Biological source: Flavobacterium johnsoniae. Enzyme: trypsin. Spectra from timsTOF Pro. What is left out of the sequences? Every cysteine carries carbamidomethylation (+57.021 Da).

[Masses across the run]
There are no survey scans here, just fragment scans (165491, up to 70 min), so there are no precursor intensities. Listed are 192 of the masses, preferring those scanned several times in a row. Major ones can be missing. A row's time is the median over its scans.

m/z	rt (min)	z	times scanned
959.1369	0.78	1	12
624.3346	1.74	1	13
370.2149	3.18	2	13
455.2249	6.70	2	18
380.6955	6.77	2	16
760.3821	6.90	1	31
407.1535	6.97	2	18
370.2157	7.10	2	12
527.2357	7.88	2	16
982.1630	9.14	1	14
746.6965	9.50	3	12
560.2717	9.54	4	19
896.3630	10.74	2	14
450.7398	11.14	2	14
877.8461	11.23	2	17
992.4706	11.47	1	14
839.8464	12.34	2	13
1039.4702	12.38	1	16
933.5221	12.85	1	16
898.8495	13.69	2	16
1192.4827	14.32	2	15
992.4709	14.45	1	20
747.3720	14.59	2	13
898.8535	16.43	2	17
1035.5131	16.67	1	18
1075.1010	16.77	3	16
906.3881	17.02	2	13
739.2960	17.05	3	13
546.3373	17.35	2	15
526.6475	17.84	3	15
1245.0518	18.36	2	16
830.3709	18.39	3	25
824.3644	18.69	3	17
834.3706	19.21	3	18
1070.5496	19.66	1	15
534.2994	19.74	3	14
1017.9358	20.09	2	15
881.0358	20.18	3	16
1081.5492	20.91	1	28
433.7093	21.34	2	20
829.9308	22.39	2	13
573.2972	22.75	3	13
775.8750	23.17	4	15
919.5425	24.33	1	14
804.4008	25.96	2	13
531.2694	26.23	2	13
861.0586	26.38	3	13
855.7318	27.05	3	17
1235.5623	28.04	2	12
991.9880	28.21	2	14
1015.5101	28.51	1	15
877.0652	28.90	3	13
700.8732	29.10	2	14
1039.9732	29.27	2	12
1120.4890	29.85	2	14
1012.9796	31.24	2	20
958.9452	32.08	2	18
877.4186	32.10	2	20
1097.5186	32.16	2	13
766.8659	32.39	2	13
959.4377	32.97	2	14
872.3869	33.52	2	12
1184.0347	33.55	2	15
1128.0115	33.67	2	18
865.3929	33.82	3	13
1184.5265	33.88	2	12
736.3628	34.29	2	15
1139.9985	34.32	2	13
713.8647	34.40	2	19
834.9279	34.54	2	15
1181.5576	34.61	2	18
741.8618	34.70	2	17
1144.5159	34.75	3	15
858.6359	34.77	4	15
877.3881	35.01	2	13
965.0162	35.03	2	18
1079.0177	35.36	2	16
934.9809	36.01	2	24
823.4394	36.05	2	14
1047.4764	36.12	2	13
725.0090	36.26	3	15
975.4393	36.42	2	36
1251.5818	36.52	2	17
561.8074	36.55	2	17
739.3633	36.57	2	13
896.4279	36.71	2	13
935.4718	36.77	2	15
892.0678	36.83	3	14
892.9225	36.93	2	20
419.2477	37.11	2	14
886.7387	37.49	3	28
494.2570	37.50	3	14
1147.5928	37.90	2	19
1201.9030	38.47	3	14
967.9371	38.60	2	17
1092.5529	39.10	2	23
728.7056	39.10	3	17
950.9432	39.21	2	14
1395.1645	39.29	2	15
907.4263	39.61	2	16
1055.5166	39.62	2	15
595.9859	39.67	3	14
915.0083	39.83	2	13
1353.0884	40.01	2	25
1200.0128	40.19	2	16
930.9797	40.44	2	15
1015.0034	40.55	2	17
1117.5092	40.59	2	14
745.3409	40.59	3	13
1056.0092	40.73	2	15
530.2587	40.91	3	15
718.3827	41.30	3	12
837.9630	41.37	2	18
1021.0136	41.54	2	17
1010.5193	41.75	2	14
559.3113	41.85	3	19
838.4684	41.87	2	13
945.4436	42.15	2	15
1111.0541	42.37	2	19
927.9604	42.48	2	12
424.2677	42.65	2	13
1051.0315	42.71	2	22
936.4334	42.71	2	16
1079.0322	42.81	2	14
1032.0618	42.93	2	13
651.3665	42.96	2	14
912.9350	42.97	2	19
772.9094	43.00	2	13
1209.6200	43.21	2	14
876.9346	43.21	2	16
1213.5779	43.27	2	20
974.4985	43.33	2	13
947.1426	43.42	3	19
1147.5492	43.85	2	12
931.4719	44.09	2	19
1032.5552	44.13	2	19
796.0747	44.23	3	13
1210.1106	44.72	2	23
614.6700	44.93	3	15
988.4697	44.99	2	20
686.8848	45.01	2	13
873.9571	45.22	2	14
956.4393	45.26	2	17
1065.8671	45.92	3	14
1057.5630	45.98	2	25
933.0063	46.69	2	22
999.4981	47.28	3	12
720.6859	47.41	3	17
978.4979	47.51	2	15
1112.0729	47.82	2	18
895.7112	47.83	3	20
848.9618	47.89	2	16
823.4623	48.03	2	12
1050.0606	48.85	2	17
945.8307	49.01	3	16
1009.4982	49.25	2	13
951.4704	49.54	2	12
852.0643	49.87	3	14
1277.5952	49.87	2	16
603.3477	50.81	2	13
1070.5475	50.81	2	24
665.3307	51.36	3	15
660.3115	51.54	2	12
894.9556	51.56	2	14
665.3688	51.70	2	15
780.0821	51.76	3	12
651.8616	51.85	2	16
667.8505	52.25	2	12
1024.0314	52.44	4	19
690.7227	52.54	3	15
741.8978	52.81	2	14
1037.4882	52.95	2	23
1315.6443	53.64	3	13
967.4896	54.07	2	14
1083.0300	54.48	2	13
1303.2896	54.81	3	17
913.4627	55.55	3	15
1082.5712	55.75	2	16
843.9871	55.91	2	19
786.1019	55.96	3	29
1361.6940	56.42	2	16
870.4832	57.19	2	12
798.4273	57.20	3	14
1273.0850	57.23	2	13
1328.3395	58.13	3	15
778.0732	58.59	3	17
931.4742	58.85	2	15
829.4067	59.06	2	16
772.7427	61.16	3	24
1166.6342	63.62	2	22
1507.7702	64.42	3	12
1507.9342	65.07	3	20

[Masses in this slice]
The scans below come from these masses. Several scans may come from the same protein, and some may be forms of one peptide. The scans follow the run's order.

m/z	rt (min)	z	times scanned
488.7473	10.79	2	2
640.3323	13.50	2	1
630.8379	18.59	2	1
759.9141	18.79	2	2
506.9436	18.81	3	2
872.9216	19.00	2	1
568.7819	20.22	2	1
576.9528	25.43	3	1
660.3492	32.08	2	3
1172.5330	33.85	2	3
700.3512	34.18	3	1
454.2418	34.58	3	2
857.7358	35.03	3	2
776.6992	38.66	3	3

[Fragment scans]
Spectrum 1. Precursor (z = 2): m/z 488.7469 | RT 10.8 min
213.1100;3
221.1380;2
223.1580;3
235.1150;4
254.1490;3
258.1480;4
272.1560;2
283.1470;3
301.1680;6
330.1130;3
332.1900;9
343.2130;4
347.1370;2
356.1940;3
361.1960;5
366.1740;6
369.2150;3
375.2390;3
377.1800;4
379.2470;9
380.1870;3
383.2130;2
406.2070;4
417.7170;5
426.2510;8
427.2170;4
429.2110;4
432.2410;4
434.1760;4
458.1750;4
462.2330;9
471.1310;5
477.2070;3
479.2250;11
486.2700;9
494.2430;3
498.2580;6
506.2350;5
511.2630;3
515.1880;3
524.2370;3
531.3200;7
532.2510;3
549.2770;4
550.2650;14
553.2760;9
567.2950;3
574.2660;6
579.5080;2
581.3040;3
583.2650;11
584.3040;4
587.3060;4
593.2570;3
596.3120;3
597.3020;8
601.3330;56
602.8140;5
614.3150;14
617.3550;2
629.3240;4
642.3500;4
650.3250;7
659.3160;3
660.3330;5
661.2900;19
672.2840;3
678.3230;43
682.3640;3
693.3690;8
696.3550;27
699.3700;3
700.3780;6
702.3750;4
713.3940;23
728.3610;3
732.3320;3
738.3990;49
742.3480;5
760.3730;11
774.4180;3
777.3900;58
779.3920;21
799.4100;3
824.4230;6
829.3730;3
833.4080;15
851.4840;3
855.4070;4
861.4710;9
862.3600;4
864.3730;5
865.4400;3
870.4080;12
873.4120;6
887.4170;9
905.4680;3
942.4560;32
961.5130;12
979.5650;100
Identified fragments:
332.1900: y3 +QGK
479.2250: y4 +M(+15.99)
550.2650: y5 +A
678.3230: y6 +Q
777.3900: y7 +V
905.4680: y8 +Q
498.2580: b5
661.2900: y6-NH3
713.3940: y7-CH4SO
760.3730: y7-NH3
581.3040: b6-CH4SO
Possible sequences: {"AQVQAM(+15.99)QGK": "firm, 99%"}
Protein: Chromosome partitioning protein ParA (SAMN05444388_10241, A0A1M6XSP6)

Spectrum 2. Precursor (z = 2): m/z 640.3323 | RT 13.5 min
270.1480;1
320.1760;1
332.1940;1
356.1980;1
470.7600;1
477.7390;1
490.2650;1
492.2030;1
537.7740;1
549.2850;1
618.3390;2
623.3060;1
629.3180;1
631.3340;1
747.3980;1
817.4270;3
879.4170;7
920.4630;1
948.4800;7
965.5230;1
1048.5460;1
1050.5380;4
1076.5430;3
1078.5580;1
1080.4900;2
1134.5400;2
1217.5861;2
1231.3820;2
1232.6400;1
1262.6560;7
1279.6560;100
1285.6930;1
Identified fragments:
332.1940: y3 +QGK
320.1760: b2 +YR
618.3390: b5 +AQV
817.4270: b7 +QA
948.4800: b8 +M
1076.5430: b9 +Q
1048.5460: a9
631.3340: prec-H2O(2+)
Possible sequences: {"YRAQVQAMQGK": "good, 90%"}
Protein: Chromosome partitioning protein ParA (SAMN05444388_10241, A0A1M6XSP6)

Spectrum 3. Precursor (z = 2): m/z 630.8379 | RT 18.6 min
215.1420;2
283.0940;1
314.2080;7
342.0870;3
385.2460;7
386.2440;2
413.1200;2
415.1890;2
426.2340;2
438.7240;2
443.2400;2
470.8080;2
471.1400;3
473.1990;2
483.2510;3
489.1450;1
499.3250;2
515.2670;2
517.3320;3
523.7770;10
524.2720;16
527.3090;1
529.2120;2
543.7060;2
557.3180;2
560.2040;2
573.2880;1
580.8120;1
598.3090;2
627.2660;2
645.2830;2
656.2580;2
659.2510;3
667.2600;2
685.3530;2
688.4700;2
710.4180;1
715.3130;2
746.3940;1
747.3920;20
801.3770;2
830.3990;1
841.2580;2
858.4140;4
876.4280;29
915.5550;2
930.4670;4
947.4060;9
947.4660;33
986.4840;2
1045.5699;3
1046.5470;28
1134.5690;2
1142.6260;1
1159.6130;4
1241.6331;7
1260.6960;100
Identified fragments:
517.3320: y4
747.3920: y6 +N(+0.98)D
876.4280: y7 +E
438.7240: y7(2+)
947.4660: y8 +A
1046.5470: y9 +V
523.7770: y9(2+)
1159.6130: y10 +L
215.1420: b2 +TL
314.2080: b3 +V
385.2460: b4 +A
986.4840: b9
499.3250: y4-H2O
858.4140: y7-H2O
515.2670: y9-NH3(2+)
489.1450: int(EN(+0.98)DE)
Possible sequences: {"TLVAEN(+0.98)DELKK": "good, 95%"}
Protein: Chromosome partitioning protein ParA (SAMN05444388_10241, A0A1M6XSP6)

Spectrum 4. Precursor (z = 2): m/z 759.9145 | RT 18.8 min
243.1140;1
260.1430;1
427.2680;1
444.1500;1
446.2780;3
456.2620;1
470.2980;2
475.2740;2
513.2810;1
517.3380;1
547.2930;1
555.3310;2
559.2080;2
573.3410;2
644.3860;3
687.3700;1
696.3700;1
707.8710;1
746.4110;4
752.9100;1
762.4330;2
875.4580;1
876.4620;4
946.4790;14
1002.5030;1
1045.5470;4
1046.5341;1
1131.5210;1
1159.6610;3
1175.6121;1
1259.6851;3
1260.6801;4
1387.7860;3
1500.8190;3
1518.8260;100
Identified fragments:
517.3380: y4
746.4110: y6 +ND
875.4580: y7 +E
946.4790: y8 +A
1045.5470: y9 +V
1259.6851: y11 +TL
1387.7860: y12 +K
260.1430: b2 +MK
573.3410: b5 +TLV
644.3860: b6 +A
1002.5030: b9 +END
1131.5210: b10 +E
243.1140: b2-NH3
456.2620: b4-H2O
555.3310: b5-H2O
1518.8260: prec
Possible sequences: {"MKTLVAENDELKK": "firm, 99%"}
Protein: Chromosome partitioning protein ParA (SAMN05444388_10241, A0A1M6XSP6)

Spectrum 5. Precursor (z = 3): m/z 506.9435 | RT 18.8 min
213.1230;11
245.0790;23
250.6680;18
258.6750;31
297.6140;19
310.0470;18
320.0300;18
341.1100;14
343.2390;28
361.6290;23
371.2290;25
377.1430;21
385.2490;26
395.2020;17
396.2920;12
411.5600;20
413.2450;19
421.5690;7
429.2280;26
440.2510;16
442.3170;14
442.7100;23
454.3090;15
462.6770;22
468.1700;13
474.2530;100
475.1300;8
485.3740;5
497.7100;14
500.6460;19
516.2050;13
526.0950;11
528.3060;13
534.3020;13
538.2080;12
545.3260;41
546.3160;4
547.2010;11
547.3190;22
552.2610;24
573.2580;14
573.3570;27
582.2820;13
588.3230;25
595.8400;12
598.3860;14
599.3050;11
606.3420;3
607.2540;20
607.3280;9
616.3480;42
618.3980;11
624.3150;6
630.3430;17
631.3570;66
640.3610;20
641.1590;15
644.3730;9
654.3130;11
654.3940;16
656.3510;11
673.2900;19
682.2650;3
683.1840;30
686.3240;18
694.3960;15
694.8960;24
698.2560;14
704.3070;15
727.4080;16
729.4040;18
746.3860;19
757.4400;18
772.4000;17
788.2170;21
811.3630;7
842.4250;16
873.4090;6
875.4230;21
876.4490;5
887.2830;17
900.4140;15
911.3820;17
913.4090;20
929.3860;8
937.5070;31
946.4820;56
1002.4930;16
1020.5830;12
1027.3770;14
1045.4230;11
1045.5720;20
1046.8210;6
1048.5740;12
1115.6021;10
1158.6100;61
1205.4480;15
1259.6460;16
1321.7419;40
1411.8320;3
The same neutral mass as scan 4, at another charge and at about the same time. The peaks in common include scan 4's b6, b9 and y8.
Identified fragments:
946.4820: y8
1045.5720: y9 +V
630.3430: y11(2+) +TL
694.3960: y12(2+) +K
644.3730: b6
1002.4930: b9 +END
429.2280: y7-H2O(2+)
694.8960: y12(2+) iso1
Possible sequences: {"MKTLVAENDELKK": "good, 90%"}
Protein: Chromosome partitioning protein ParA (SAMN05444388_10241, A0A1M6XSP6)

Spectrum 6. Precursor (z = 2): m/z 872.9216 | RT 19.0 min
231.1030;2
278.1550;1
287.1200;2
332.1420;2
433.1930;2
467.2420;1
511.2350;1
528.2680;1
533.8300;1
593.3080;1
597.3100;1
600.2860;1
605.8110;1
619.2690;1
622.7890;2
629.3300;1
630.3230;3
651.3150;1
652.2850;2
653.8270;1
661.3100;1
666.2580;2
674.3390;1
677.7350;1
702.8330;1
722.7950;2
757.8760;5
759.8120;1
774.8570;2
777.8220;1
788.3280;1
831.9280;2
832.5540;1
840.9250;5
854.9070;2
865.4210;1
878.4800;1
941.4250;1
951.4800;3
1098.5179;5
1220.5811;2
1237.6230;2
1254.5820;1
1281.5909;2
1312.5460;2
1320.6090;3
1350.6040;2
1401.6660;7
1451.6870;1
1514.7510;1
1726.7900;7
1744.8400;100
Identified fragments:
278.1550: y2 +MK
951.4800: y8
1098.5179: y9 +M(+15.99)
600.2860: y10(2+) +T
1401.6660: y12 +TT
1514.7510: y13 +L
757.8760: y13(2+)
1281.5909: b11
467.2420: y8-H2O(2+)
528.2680: b5-H2O
1350.6040: b12-H2O
840.9250: prec-CH4SO(2+)
1744.8400: prec
Possible sequences: {"TELTTTM(+15.99)TEKESVMK": "good, 90%"}
Protein: Chromosome partitioning protein ParA (SAMN05444388_10241, A0A1M6XSP6)

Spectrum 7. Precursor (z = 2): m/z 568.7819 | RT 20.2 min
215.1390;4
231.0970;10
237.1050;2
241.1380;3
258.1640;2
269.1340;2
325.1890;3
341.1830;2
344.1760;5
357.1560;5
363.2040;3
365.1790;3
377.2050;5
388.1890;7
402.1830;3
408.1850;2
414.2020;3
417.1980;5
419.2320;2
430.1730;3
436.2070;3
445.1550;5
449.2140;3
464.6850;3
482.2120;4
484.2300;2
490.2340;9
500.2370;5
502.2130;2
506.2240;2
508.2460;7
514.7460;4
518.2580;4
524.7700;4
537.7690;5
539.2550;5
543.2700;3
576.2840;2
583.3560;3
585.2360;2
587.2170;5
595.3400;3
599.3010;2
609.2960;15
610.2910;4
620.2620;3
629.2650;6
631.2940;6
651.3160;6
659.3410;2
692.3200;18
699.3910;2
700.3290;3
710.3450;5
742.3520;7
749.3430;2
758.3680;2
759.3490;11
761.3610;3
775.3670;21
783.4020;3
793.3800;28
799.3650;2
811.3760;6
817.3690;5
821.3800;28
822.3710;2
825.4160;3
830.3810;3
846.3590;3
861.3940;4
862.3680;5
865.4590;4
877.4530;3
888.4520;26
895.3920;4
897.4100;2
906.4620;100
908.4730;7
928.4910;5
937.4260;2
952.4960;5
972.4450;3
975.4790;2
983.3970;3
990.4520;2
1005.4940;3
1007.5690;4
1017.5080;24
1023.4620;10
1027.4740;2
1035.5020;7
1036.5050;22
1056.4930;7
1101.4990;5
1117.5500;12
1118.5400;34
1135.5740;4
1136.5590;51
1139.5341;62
Identified fragments:
377.2050: y3 +TEK
508.2460: y4 +M
609.2960: y5 +T
710.3450: y6 +T
793.3800: y7 +T(-18.01)
906.4620: y8 +L
1035.5020: y9 +E
518.2580: y9(2+)
231.0970: b2 +TE
344.1760: b3 +L
861.3940: b8
990.4520: b9 +E
490.2340: y4-H2O
692.3200: y6-H2O
775.3670: y7-H2O
388.1890: y7-H2O(2+)
888.4520: y8-H2O
1017.5080: y9-H2O
742.3520: b7-H2O
972.4450: b9-H2O
1136.5590: prec
Possible sequences: {"TELT(-18.01)TTMTEK": "tentative, 50%", "TELTT(-18.01)TMTEK": "tentative, 40%"}
Protein: Chromosome partitioning protein ParA (SAMN05444388_10241, A0A1M6XSP6)

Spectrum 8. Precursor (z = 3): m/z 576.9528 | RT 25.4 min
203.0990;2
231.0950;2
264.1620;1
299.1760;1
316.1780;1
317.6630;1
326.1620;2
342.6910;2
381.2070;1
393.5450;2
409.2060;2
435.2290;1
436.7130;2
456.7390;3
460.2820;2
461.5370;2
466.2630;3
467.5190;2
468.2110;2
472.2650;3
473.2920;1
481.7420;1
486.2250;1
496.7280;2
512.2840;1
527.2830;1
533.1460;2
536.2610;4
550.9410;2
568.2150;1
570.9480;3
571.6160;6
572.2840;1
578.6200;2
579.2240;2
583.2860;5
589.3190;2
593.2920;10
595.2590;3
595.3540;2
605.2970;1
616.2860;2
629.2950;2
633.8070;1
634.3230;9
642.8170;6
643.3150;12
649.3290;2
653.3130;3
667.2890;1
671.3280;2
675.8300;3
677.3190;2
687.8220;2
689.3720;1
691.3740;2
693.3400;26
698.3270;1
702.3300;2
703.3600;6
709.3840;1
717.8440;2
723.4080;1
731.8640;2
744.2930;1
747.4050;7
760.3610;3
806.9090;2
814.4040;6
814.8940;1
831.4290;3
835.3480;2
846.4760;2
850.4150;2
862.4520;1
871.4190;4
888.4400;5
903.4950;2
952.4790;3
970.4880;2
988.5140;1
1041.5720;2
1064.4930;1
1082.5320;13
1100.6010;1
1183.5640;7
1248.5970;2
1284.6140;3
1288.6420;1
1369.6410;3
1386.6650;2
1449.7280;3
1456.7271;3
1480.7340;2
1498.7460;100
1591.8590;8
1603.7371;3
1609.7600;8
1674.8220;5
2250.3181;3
Identified fragments:
593.2920: y5
1082.5320: y9
1183.5640: y10 +T
1284.6140: y11 +T
642.8170: y11(2+)
693.3400: y12(2+) +T
1498.7460: y13 +L
814.4040: y14(2+) +E
231.0950: b2 +TE
1064.4930: y9-H2O
583.2860: y10-H2O(2+)
633.8070: y11-H2O(2+)
1480.7340: y13-H2O
1609.7600: y14-H2O
760.3610: b7-H2O
717.8440: b13-NH3(2+)
203.0990: a2
570.9480: prec-H2O(3+)
Possible sequences: {"TELTTTMTEKESVMK": "firm, 99%"}
Protein: Chromosome partitioning protein ParA (SAMN05444388_10241, A0A1M6XSP6)

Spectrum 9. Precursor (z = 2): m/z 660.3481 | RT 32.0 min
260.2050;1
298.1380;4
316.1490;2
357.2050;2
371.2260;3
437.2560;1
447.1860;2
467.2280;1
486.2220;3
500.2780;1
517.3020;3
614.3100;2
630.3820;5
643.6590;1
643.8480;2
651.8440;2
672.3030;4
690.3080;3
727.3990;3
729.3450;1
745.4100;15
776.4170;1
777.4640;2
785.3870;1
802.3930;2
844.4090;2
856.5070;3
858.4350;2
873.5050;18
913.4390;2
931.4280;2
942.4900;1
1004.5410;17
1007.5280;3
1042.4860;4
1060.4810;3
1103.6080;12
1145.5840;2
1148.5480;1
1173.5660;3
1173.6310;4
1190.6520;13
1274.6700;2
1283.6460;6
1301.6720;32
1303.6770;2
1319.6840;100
Identified fragments:
517.3020: y4
630.3820: y5 +L
745.4100: y6 +D
873.5050: y7 +K
437.2560: y7(2+)
1004.5410: y8 +M
1103.6080: y9 +V
1190.6520: y10 +S
316.1490: b3 +ESV
447.1860: b4 +M
690.3080: b6 +KD
1060.4810: b9 +LQE
1173.5660: b10 +L
371.2260: y3-H2O
500.2780: y4-NH3
727.3990: y6-H2O
1173.6310: y10-NH3
298.1380: b3-H2O
672.3030: b6-H2O
785.3870: b7-H2O
913.4390: b8-H2O
1042.4860: b9-H2O
1145.5840: a10
651.8440: prec-NH3(2+)
1319.6840: prec
Possible sequences: {"ESVMKDLQELK": "firm, 99%"}
Protein: Chromosome partitioning protein ParA (SAMN05444388_10241, A0A1M6XSP6)

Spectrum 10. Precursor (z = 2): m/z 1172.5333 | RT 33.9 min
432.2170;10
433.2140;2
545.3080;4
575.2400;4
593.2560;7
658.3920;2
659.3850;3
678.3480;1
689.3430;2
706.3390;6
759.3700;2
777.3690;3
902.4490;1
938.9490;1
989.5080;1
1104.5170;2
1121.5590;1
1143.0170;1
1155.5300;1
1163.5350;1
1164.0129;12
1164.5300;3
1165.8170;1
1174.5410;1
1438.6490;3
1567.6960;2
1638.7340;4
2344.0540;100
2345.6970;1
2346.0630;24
Identified fragments:
432.2170: y3 +QER
545.3080: y4 +I
658.3920: y5 +L
902.4490: y7 +DE
989.5080: y8 +S
1438.6490: y12
1567.6960: y13 +E
1638.7340: y14 +A
593.2560: b6
706.3390: b7 +I
777.3690: b8 +A
938.9490: y17-NH3(2+)
575.2400: b6-H2O
759.3700: b8-H2O
678.3480: a7
1163.5350: prec-H2O(2+)
1164.0129: prec-NH3(2+)
2344.0540: prec
Possible sequences: {"ATYDAAIAENTSM(+15.99)SDELIQER": "good, 90%"}
Protein: Chromosome partitioning protein ParA (SAMN05444388_10241, A0A1M6XSP6)

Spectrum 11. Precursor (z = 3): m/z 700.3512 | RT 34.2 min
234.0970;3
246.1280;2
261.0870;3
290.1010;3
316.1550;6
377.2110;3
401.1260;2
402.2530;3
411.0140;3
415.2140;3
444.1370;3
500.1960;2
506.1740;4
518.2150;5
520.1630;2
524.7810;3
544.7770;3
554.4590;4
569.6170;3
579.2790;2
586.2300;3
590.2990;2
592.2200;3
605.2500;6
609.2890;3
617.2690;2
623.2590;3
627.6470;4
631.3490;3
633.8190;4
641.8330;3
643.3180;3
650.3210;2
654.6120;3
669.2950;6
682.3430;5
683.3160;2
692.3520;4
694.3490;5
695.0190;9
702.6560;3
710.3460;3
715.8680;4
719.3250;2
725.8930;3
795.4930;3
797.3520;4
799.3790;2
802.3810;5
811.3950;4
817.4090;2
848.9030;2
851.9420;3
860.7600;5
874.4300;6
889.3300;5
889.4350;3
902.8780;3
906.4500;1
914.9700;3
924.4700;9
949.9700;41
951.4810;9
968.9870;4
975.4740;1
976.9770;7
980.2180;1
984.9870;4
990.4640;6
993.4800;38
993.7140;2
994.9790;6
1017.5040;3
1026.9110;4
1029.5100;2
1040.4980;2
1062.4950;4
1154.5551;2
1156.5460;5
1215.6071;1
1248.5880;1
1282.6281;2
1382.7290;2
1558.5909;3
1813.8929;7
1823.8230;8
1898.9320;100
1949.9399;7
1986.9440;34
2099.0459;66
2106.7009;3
Identified fragments:
609.2890: y5
710.3460: y6 +T
811.3950: y7 +T
924.4700: y8 +L
1154.5551: y10 +TE
641.8330: y11(2+) +K
906.4500: y16(2+)
1898.9320: y17 +S
949.9700: y17(2+)
993.4800: y18(2+) +S
817.4090: b8
976.9770: b18(2+)
984.9870: y18-NH3(2+)
799.3790: b8-H2O
1029.5100: b10-NH3
579.2790: b11-H2O(2+)
694.3490: prec-H2O(3+)
2099.0459: prec
290.1010: int(SSD)
Possible sequences: {"LSSDTDVVKTELTTTMTEK": "firm, 98%"}
Protein: Chromosome partitioning protein ParA (SAMN05444388_10241, A0A1M6XSP6)

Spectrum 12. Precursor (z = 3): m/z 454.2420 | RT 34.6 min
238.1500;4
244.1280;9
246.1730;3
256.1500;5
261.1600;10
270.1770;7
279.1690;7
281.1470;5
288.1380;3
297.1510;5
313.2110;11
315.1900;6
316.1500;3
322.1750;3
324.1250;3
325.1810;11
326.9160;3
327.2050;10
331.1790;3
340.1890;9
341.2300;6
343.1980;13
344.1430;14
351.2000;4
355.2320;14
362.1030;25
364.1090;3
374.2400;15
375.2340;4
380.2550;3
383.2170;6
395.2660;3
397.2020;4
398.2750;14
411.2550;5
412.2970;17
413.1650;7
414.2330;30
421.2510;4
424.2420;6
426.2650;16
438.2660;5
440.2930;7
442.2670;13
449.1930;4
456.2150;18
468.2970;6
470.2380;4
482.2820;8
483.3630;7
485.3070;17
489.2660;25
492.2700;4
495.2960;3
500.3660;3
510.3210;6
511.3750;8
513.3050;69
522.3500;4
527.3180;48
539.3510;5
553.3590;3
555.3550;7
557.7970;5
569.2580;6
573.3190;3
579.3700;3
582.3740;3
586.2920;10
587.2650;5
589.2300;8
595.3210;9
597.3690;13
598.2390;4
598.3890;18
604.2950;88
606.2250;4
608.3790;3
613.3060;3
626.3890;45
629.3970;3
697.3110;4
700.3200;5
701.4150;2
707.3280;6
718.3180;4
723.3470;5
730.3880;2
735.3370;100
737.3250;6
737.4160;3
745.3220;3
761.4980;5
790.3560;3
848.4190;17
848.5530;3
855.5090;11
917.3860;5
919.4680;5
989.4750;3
Identified fragments:
261.1600: y2 +NK
374.2400: y3 +L
489.2660: y4 +D
604.2950: y5 +D
735.3370: y6 +M
848.4190: y7 +L
244.1280: b2 +DK
343.1980: b3 +V
442.2670: b4 +V
513.3050: b5 +A
626.3890: b6 +L
587.2650: y5-NH3
495.2960: b5-H2O
608.3790: b6-H2O
485.3070: a5
344.1430: int(DDL)
362.1030: int(MDD)
398.2750: int(KVVA)
Possible sequences: {"DKVVALMDDLNK": "firm, 99%"}
Protein: Chromosome partitioning protein ParA (SAMN05444388_10241, A0A1M6XSP6)

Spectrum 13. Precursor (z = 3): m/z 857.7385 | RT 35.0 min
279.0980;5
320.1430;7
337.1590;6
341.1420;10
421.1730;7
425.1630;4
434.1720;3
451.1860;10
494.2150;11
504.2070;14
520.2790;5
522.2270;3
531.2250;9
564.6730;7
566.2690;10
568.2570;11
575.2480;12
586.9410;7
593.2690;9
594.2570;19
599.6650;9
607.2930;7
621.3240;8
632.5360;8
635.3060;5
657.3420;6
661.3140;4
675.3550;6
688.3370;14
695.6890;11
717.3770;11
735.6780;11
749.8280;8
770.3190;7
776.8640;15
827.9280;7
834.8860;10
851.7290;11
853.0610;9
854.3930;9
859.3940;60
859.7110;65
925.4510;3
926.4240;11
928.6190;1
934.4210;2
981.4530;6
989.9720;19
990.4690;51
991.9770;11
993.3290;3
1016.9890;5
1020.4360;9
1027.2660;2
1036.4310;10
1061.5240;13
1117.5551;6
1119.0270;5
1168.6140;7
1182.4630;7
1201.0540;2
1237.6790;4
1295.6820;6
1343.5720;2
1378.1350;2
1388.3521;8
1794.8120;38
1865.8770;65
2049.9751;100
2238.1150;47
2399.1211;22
Relative to scan 10, the neutral mass is about 227.14 Da heavier. The peaks in common include that scan's b6. Shifted by that mass: that scan's y13 to 1794.8120 (y15 here), y14 to 1865.8770 (y16 here).
Identified fragments:
675.3550: y5
1794.8120: y15
1865.8770: y16 +A
989.9720: y17(2+) +I
2049.9751: y18 +A
2399.1211: y21 +YDA
451.1860: b4
522.2270: b5 +A
593.2690: b6 +A
657.3420: y5-H2O
981.4530: y17-NH3(2+)
1016.9890: y18-NH3(2+)
504.2070: b5-H2O
575.2480: b6-H2O
688.3370: b7-H2O
851.7290: prec-H2O(3+)
421.1730: int(YDAA)
434.1720: int(NTSM)
Possible sequences: {"ATYDAAIAENTSMSDELIQERDK": "good, 90%"}
Protein: Chromosome partitioning protein ParA (SAMN05444388_10241, A0A1M6XSP6)

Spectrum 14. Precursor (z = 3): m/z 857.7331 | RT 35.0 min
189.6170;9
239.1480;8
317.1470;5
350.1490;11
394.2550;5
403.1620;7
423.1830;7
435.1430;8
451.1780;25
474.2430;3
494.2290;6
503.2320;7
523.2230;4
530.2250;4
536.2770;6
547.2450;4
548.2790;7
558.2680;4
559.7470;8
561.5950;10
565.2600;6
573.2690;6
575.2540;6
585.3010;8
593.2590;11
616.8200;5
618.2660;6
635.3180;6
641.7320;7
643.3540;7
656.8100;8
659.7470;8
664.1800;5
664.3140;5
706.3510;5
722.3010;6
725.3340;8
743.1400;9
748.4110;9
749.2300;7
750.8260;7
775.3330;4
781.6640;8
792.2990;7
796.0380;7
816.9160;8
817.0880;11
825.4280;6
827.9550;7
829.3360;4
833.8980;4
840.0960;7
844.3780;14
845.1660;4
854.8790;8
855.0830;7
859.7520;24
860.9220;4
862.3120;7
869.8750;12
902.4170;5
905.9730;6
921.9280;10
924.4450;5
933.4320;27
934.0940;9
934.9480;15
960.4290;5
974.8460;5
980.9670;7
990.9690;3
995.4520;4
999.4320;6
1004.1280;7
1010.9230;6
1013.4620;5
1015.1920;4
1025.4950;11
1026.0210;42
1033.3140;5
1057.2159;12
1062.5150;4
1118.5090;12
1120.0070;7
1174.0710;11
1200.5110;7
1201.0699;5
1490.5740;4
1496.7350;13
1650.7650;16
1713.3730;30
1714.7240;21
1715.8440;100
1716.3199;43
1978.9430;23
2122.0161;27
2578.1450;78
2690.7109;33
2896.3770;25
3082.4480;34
Identified fragments:
616.8200: y10(2+)
933.4320: y16(2+)
1978.9430: y17 +I
1025.4950: y18(2+) +A
1118.5090: y20(2+) +DA
451.1780: b4
593.2590: b6 +AA
706.3510: b7 +I
980.9670: y17-H2O(2+)
575.2540: b6-H2O
565.2600: a6
Possible sequences: {"ATYDAAIAENTSMSDELIQERDK": "good, 90%"}
Protein: Chromosome partitioning protein ParA (SAMN05444388_10241, A0A1M6XSP6)

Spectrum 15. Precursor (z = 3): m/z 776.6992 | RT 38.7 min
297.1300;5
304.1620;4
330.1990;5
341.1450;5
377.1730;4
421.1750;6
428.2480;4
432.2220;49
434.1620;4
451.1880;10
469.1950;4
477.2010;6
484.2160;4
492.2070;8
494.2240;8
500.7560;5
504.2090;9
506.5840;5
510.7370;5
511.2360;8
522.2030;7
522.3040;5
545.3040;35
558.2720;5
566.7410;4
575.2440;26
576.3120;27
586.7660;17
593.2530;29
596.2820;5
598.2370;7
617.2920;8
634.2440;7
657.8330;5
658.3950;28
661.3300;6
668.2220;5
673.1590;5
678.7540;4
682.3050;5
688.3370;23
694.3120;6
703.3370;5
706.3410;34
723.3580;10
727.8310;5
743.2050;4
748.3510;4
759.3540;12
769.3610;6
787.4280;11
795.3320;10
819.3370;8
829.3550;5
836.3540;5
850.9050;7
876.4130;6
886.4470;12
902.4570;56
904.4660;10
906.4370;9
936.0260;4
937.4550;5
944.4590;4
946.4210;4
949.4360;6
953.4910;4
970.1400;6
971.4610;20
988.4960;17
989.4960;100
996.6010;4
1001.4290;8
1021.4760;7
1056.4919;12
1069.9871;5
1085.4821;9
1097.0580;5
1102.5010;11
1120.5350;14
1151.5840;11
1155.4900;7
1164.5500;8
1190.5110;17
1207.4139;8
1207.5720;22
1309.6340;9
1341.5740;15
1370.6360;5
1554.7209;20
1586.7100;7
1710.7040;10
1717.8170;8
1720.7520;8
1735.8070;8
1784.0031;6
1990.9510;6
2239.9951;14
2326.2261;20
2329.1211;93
Compared with scan 10, this peptide measures about 15.98 Da lighter. Shared peaks include that scan's b6, b7, y3, y4, y5, y7 and y8.
Identified fragments:
304.1620: y2 +ER
432.2220: y3 +Q
545.3040: y4 +I
658.3950: y5 +L
787.4280: y6 +E
902.4570: y7 +D
989.4960: y8 +S
1120.5350: y9 +M
1207.5720: y10 +S
1735.8070: y15
451.1880: b4
593.2530: b6 +AA
706.3410: b7 +I
906.4370: b9 +AE
971.4610: y8-H2O
1102.5010: y9-H2O
1717.8170: y15-H2O
1069.9871: y19-NH3(2+)
2239.9951: y20-NH3
504.2090: b5-H2O
575.2440: b6-H2O
688.3370: b7-H2O
759.3540: b8-H2O
1190.5110: b12-H2O
421.1750: int(YDAA)
Possible sequences: {"ATYDAAIAENTSMSDELIQER": "firm, 99%"}
Protein: Chromosome partitioning protein ParA (SAMN05444388_10241, A0A1M6XSP6)

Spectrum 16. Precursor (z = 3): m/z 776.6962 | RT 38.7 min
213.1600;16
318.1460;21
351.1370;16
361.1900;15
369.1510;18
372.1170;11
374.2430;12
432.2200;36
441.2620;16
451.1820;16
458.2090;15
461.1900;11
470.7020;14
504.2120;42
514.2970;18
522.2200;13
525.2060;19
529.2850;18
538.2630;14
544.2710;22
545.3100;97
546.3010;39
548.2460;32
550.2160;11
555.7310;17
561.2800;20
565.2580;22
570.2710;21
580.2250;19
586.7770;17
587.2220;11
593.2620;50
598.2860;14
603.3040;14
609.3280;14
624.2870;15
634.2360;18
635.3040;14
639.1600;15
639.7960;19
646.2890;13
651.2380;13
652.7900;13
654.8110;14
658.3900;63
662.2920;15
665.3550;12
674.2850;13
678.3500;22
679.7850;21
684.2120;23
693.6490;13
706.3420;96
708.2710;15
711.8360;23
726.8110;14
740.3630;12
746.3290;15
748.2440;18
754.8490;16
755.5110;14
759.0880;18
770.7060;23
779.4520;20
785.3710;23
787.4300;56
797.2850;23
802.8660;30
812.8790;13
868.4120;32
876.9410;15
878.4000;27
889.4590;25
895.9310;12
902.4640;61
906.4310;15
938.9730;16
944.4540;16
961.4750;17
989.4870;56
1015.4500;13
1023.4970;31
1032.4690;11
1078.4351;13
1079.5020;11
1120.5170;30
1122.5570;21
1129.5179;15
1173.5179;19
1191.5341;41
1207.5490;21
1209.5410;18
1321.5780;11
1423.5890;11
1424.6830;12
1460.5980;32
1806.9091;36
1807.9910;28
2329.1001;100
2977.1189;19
The same precursor as scan 15 and at about the same time. Recurring here: scan 15's y3, y4, y5, y6, y7, y8, y9 and y10.
Identified fragments:
432.2200: y3 +QER
545.3100: y4 +I
658.3900: y5 +L
787.4300: y6 +E
902.4640: y7 +D
989.4870: y8 +S
1120.5170: y9 +M
1207.5490: y10 +S
654.8110: y11(2+) +T
711.8360: y12(2+) +N
868.4120: y15(2+) +IAE
451.1820: b4
522.2200: b5 +A
593.2620: b6 +A
706.3420: b7 +I
906.4310: b9 +AE
646.2890: y11-NH3(2+)
802.8660: y14-H2O(2+)
318.1460: b3-H2O
504.2120: b5-H2O
1191.5341: b12-NH3
1321.5780: b13-H2O
678.3500: a7
Possible sequences: {"ATYDAAIAENTSMSDELIQER": "firm, 99%"}
Protein: Chromosome partitioning protein ParA (SAMN05444388_10241, A0A1M6XSP6)

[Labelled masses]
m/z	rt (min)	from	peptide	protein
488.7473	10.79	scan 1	AQVQAM(+15.99)QGK	Chromosome partitioning protein ParA (A0A1M6XSP6)
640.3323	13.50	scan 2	YRAQVQAMQGK	Chromosome partitioning protein ParA (A0A1M6XSP6)
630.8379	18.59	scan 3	TLVAEN(+0.98)DELKK	Chromosome partitioning protein ParA (A0A1M6XSP6)
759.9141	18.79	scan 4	MKTLVAENDELKK	Chromosome partitioning protein ParA (A0A1M6XSP6)
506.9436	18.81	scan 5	MKTLVAENDELKK	Chromosome partitioning protein ParA (A0A1M6XSP6)
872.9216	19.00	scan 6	TELTTTM(+15.99)TEKESVMK	Chromosome partitioning protein ParA (A0A1M6XSP6)
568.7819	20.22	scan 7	TELT(-18.01)TTMTEK (site uncertain)	Chromosome partitioning protein ParA (A0A1M6XSP6)
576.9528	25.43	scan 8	TELTTTMTEKESVMK	Chromosome partitioning protein ParA (A0A1M6XSP6)
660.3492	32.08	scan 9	ESVMKDLQELK	Chromosome partitioning protein ParA (A0A1M6XSP6)
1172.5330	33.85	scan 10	ATYDAAIAENTSM(+15.99)SDELIQER	Chromosome partitioning protein ParA (A0A1M6XSP6)
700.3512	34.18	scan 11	LSSDTDVVKTELTTTMTEK	Chromosome partitioning protein ParA (A0A1M6XSP6)
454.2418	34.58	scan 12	DKVVALMDDLNK	Chromosome partitioning protein ParA (A0A1M6XSP6)
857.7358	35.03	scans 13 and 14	ATYDAAIAENTSMSDELIQERDK	Chromosome partitioning protein ParA (A0A1M6XSP6)
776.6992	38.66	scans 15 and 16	ATYDAAIAENTSMSDELIQER	Chromosome partitioning protein ParA (A0A1M6XSP6)

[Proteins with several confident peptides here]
- Scans 1, 2, 3, 4, 5, 6, 7, 8, 9, 10, 11, 12, 13, 14, 15 and 16: 11 peptides of Chromosome partitioning protein ParA (SAMN05444388_10241, A0A1M6XSP6). These scans cover residues 33-95 and 103-126 of its 293 residues.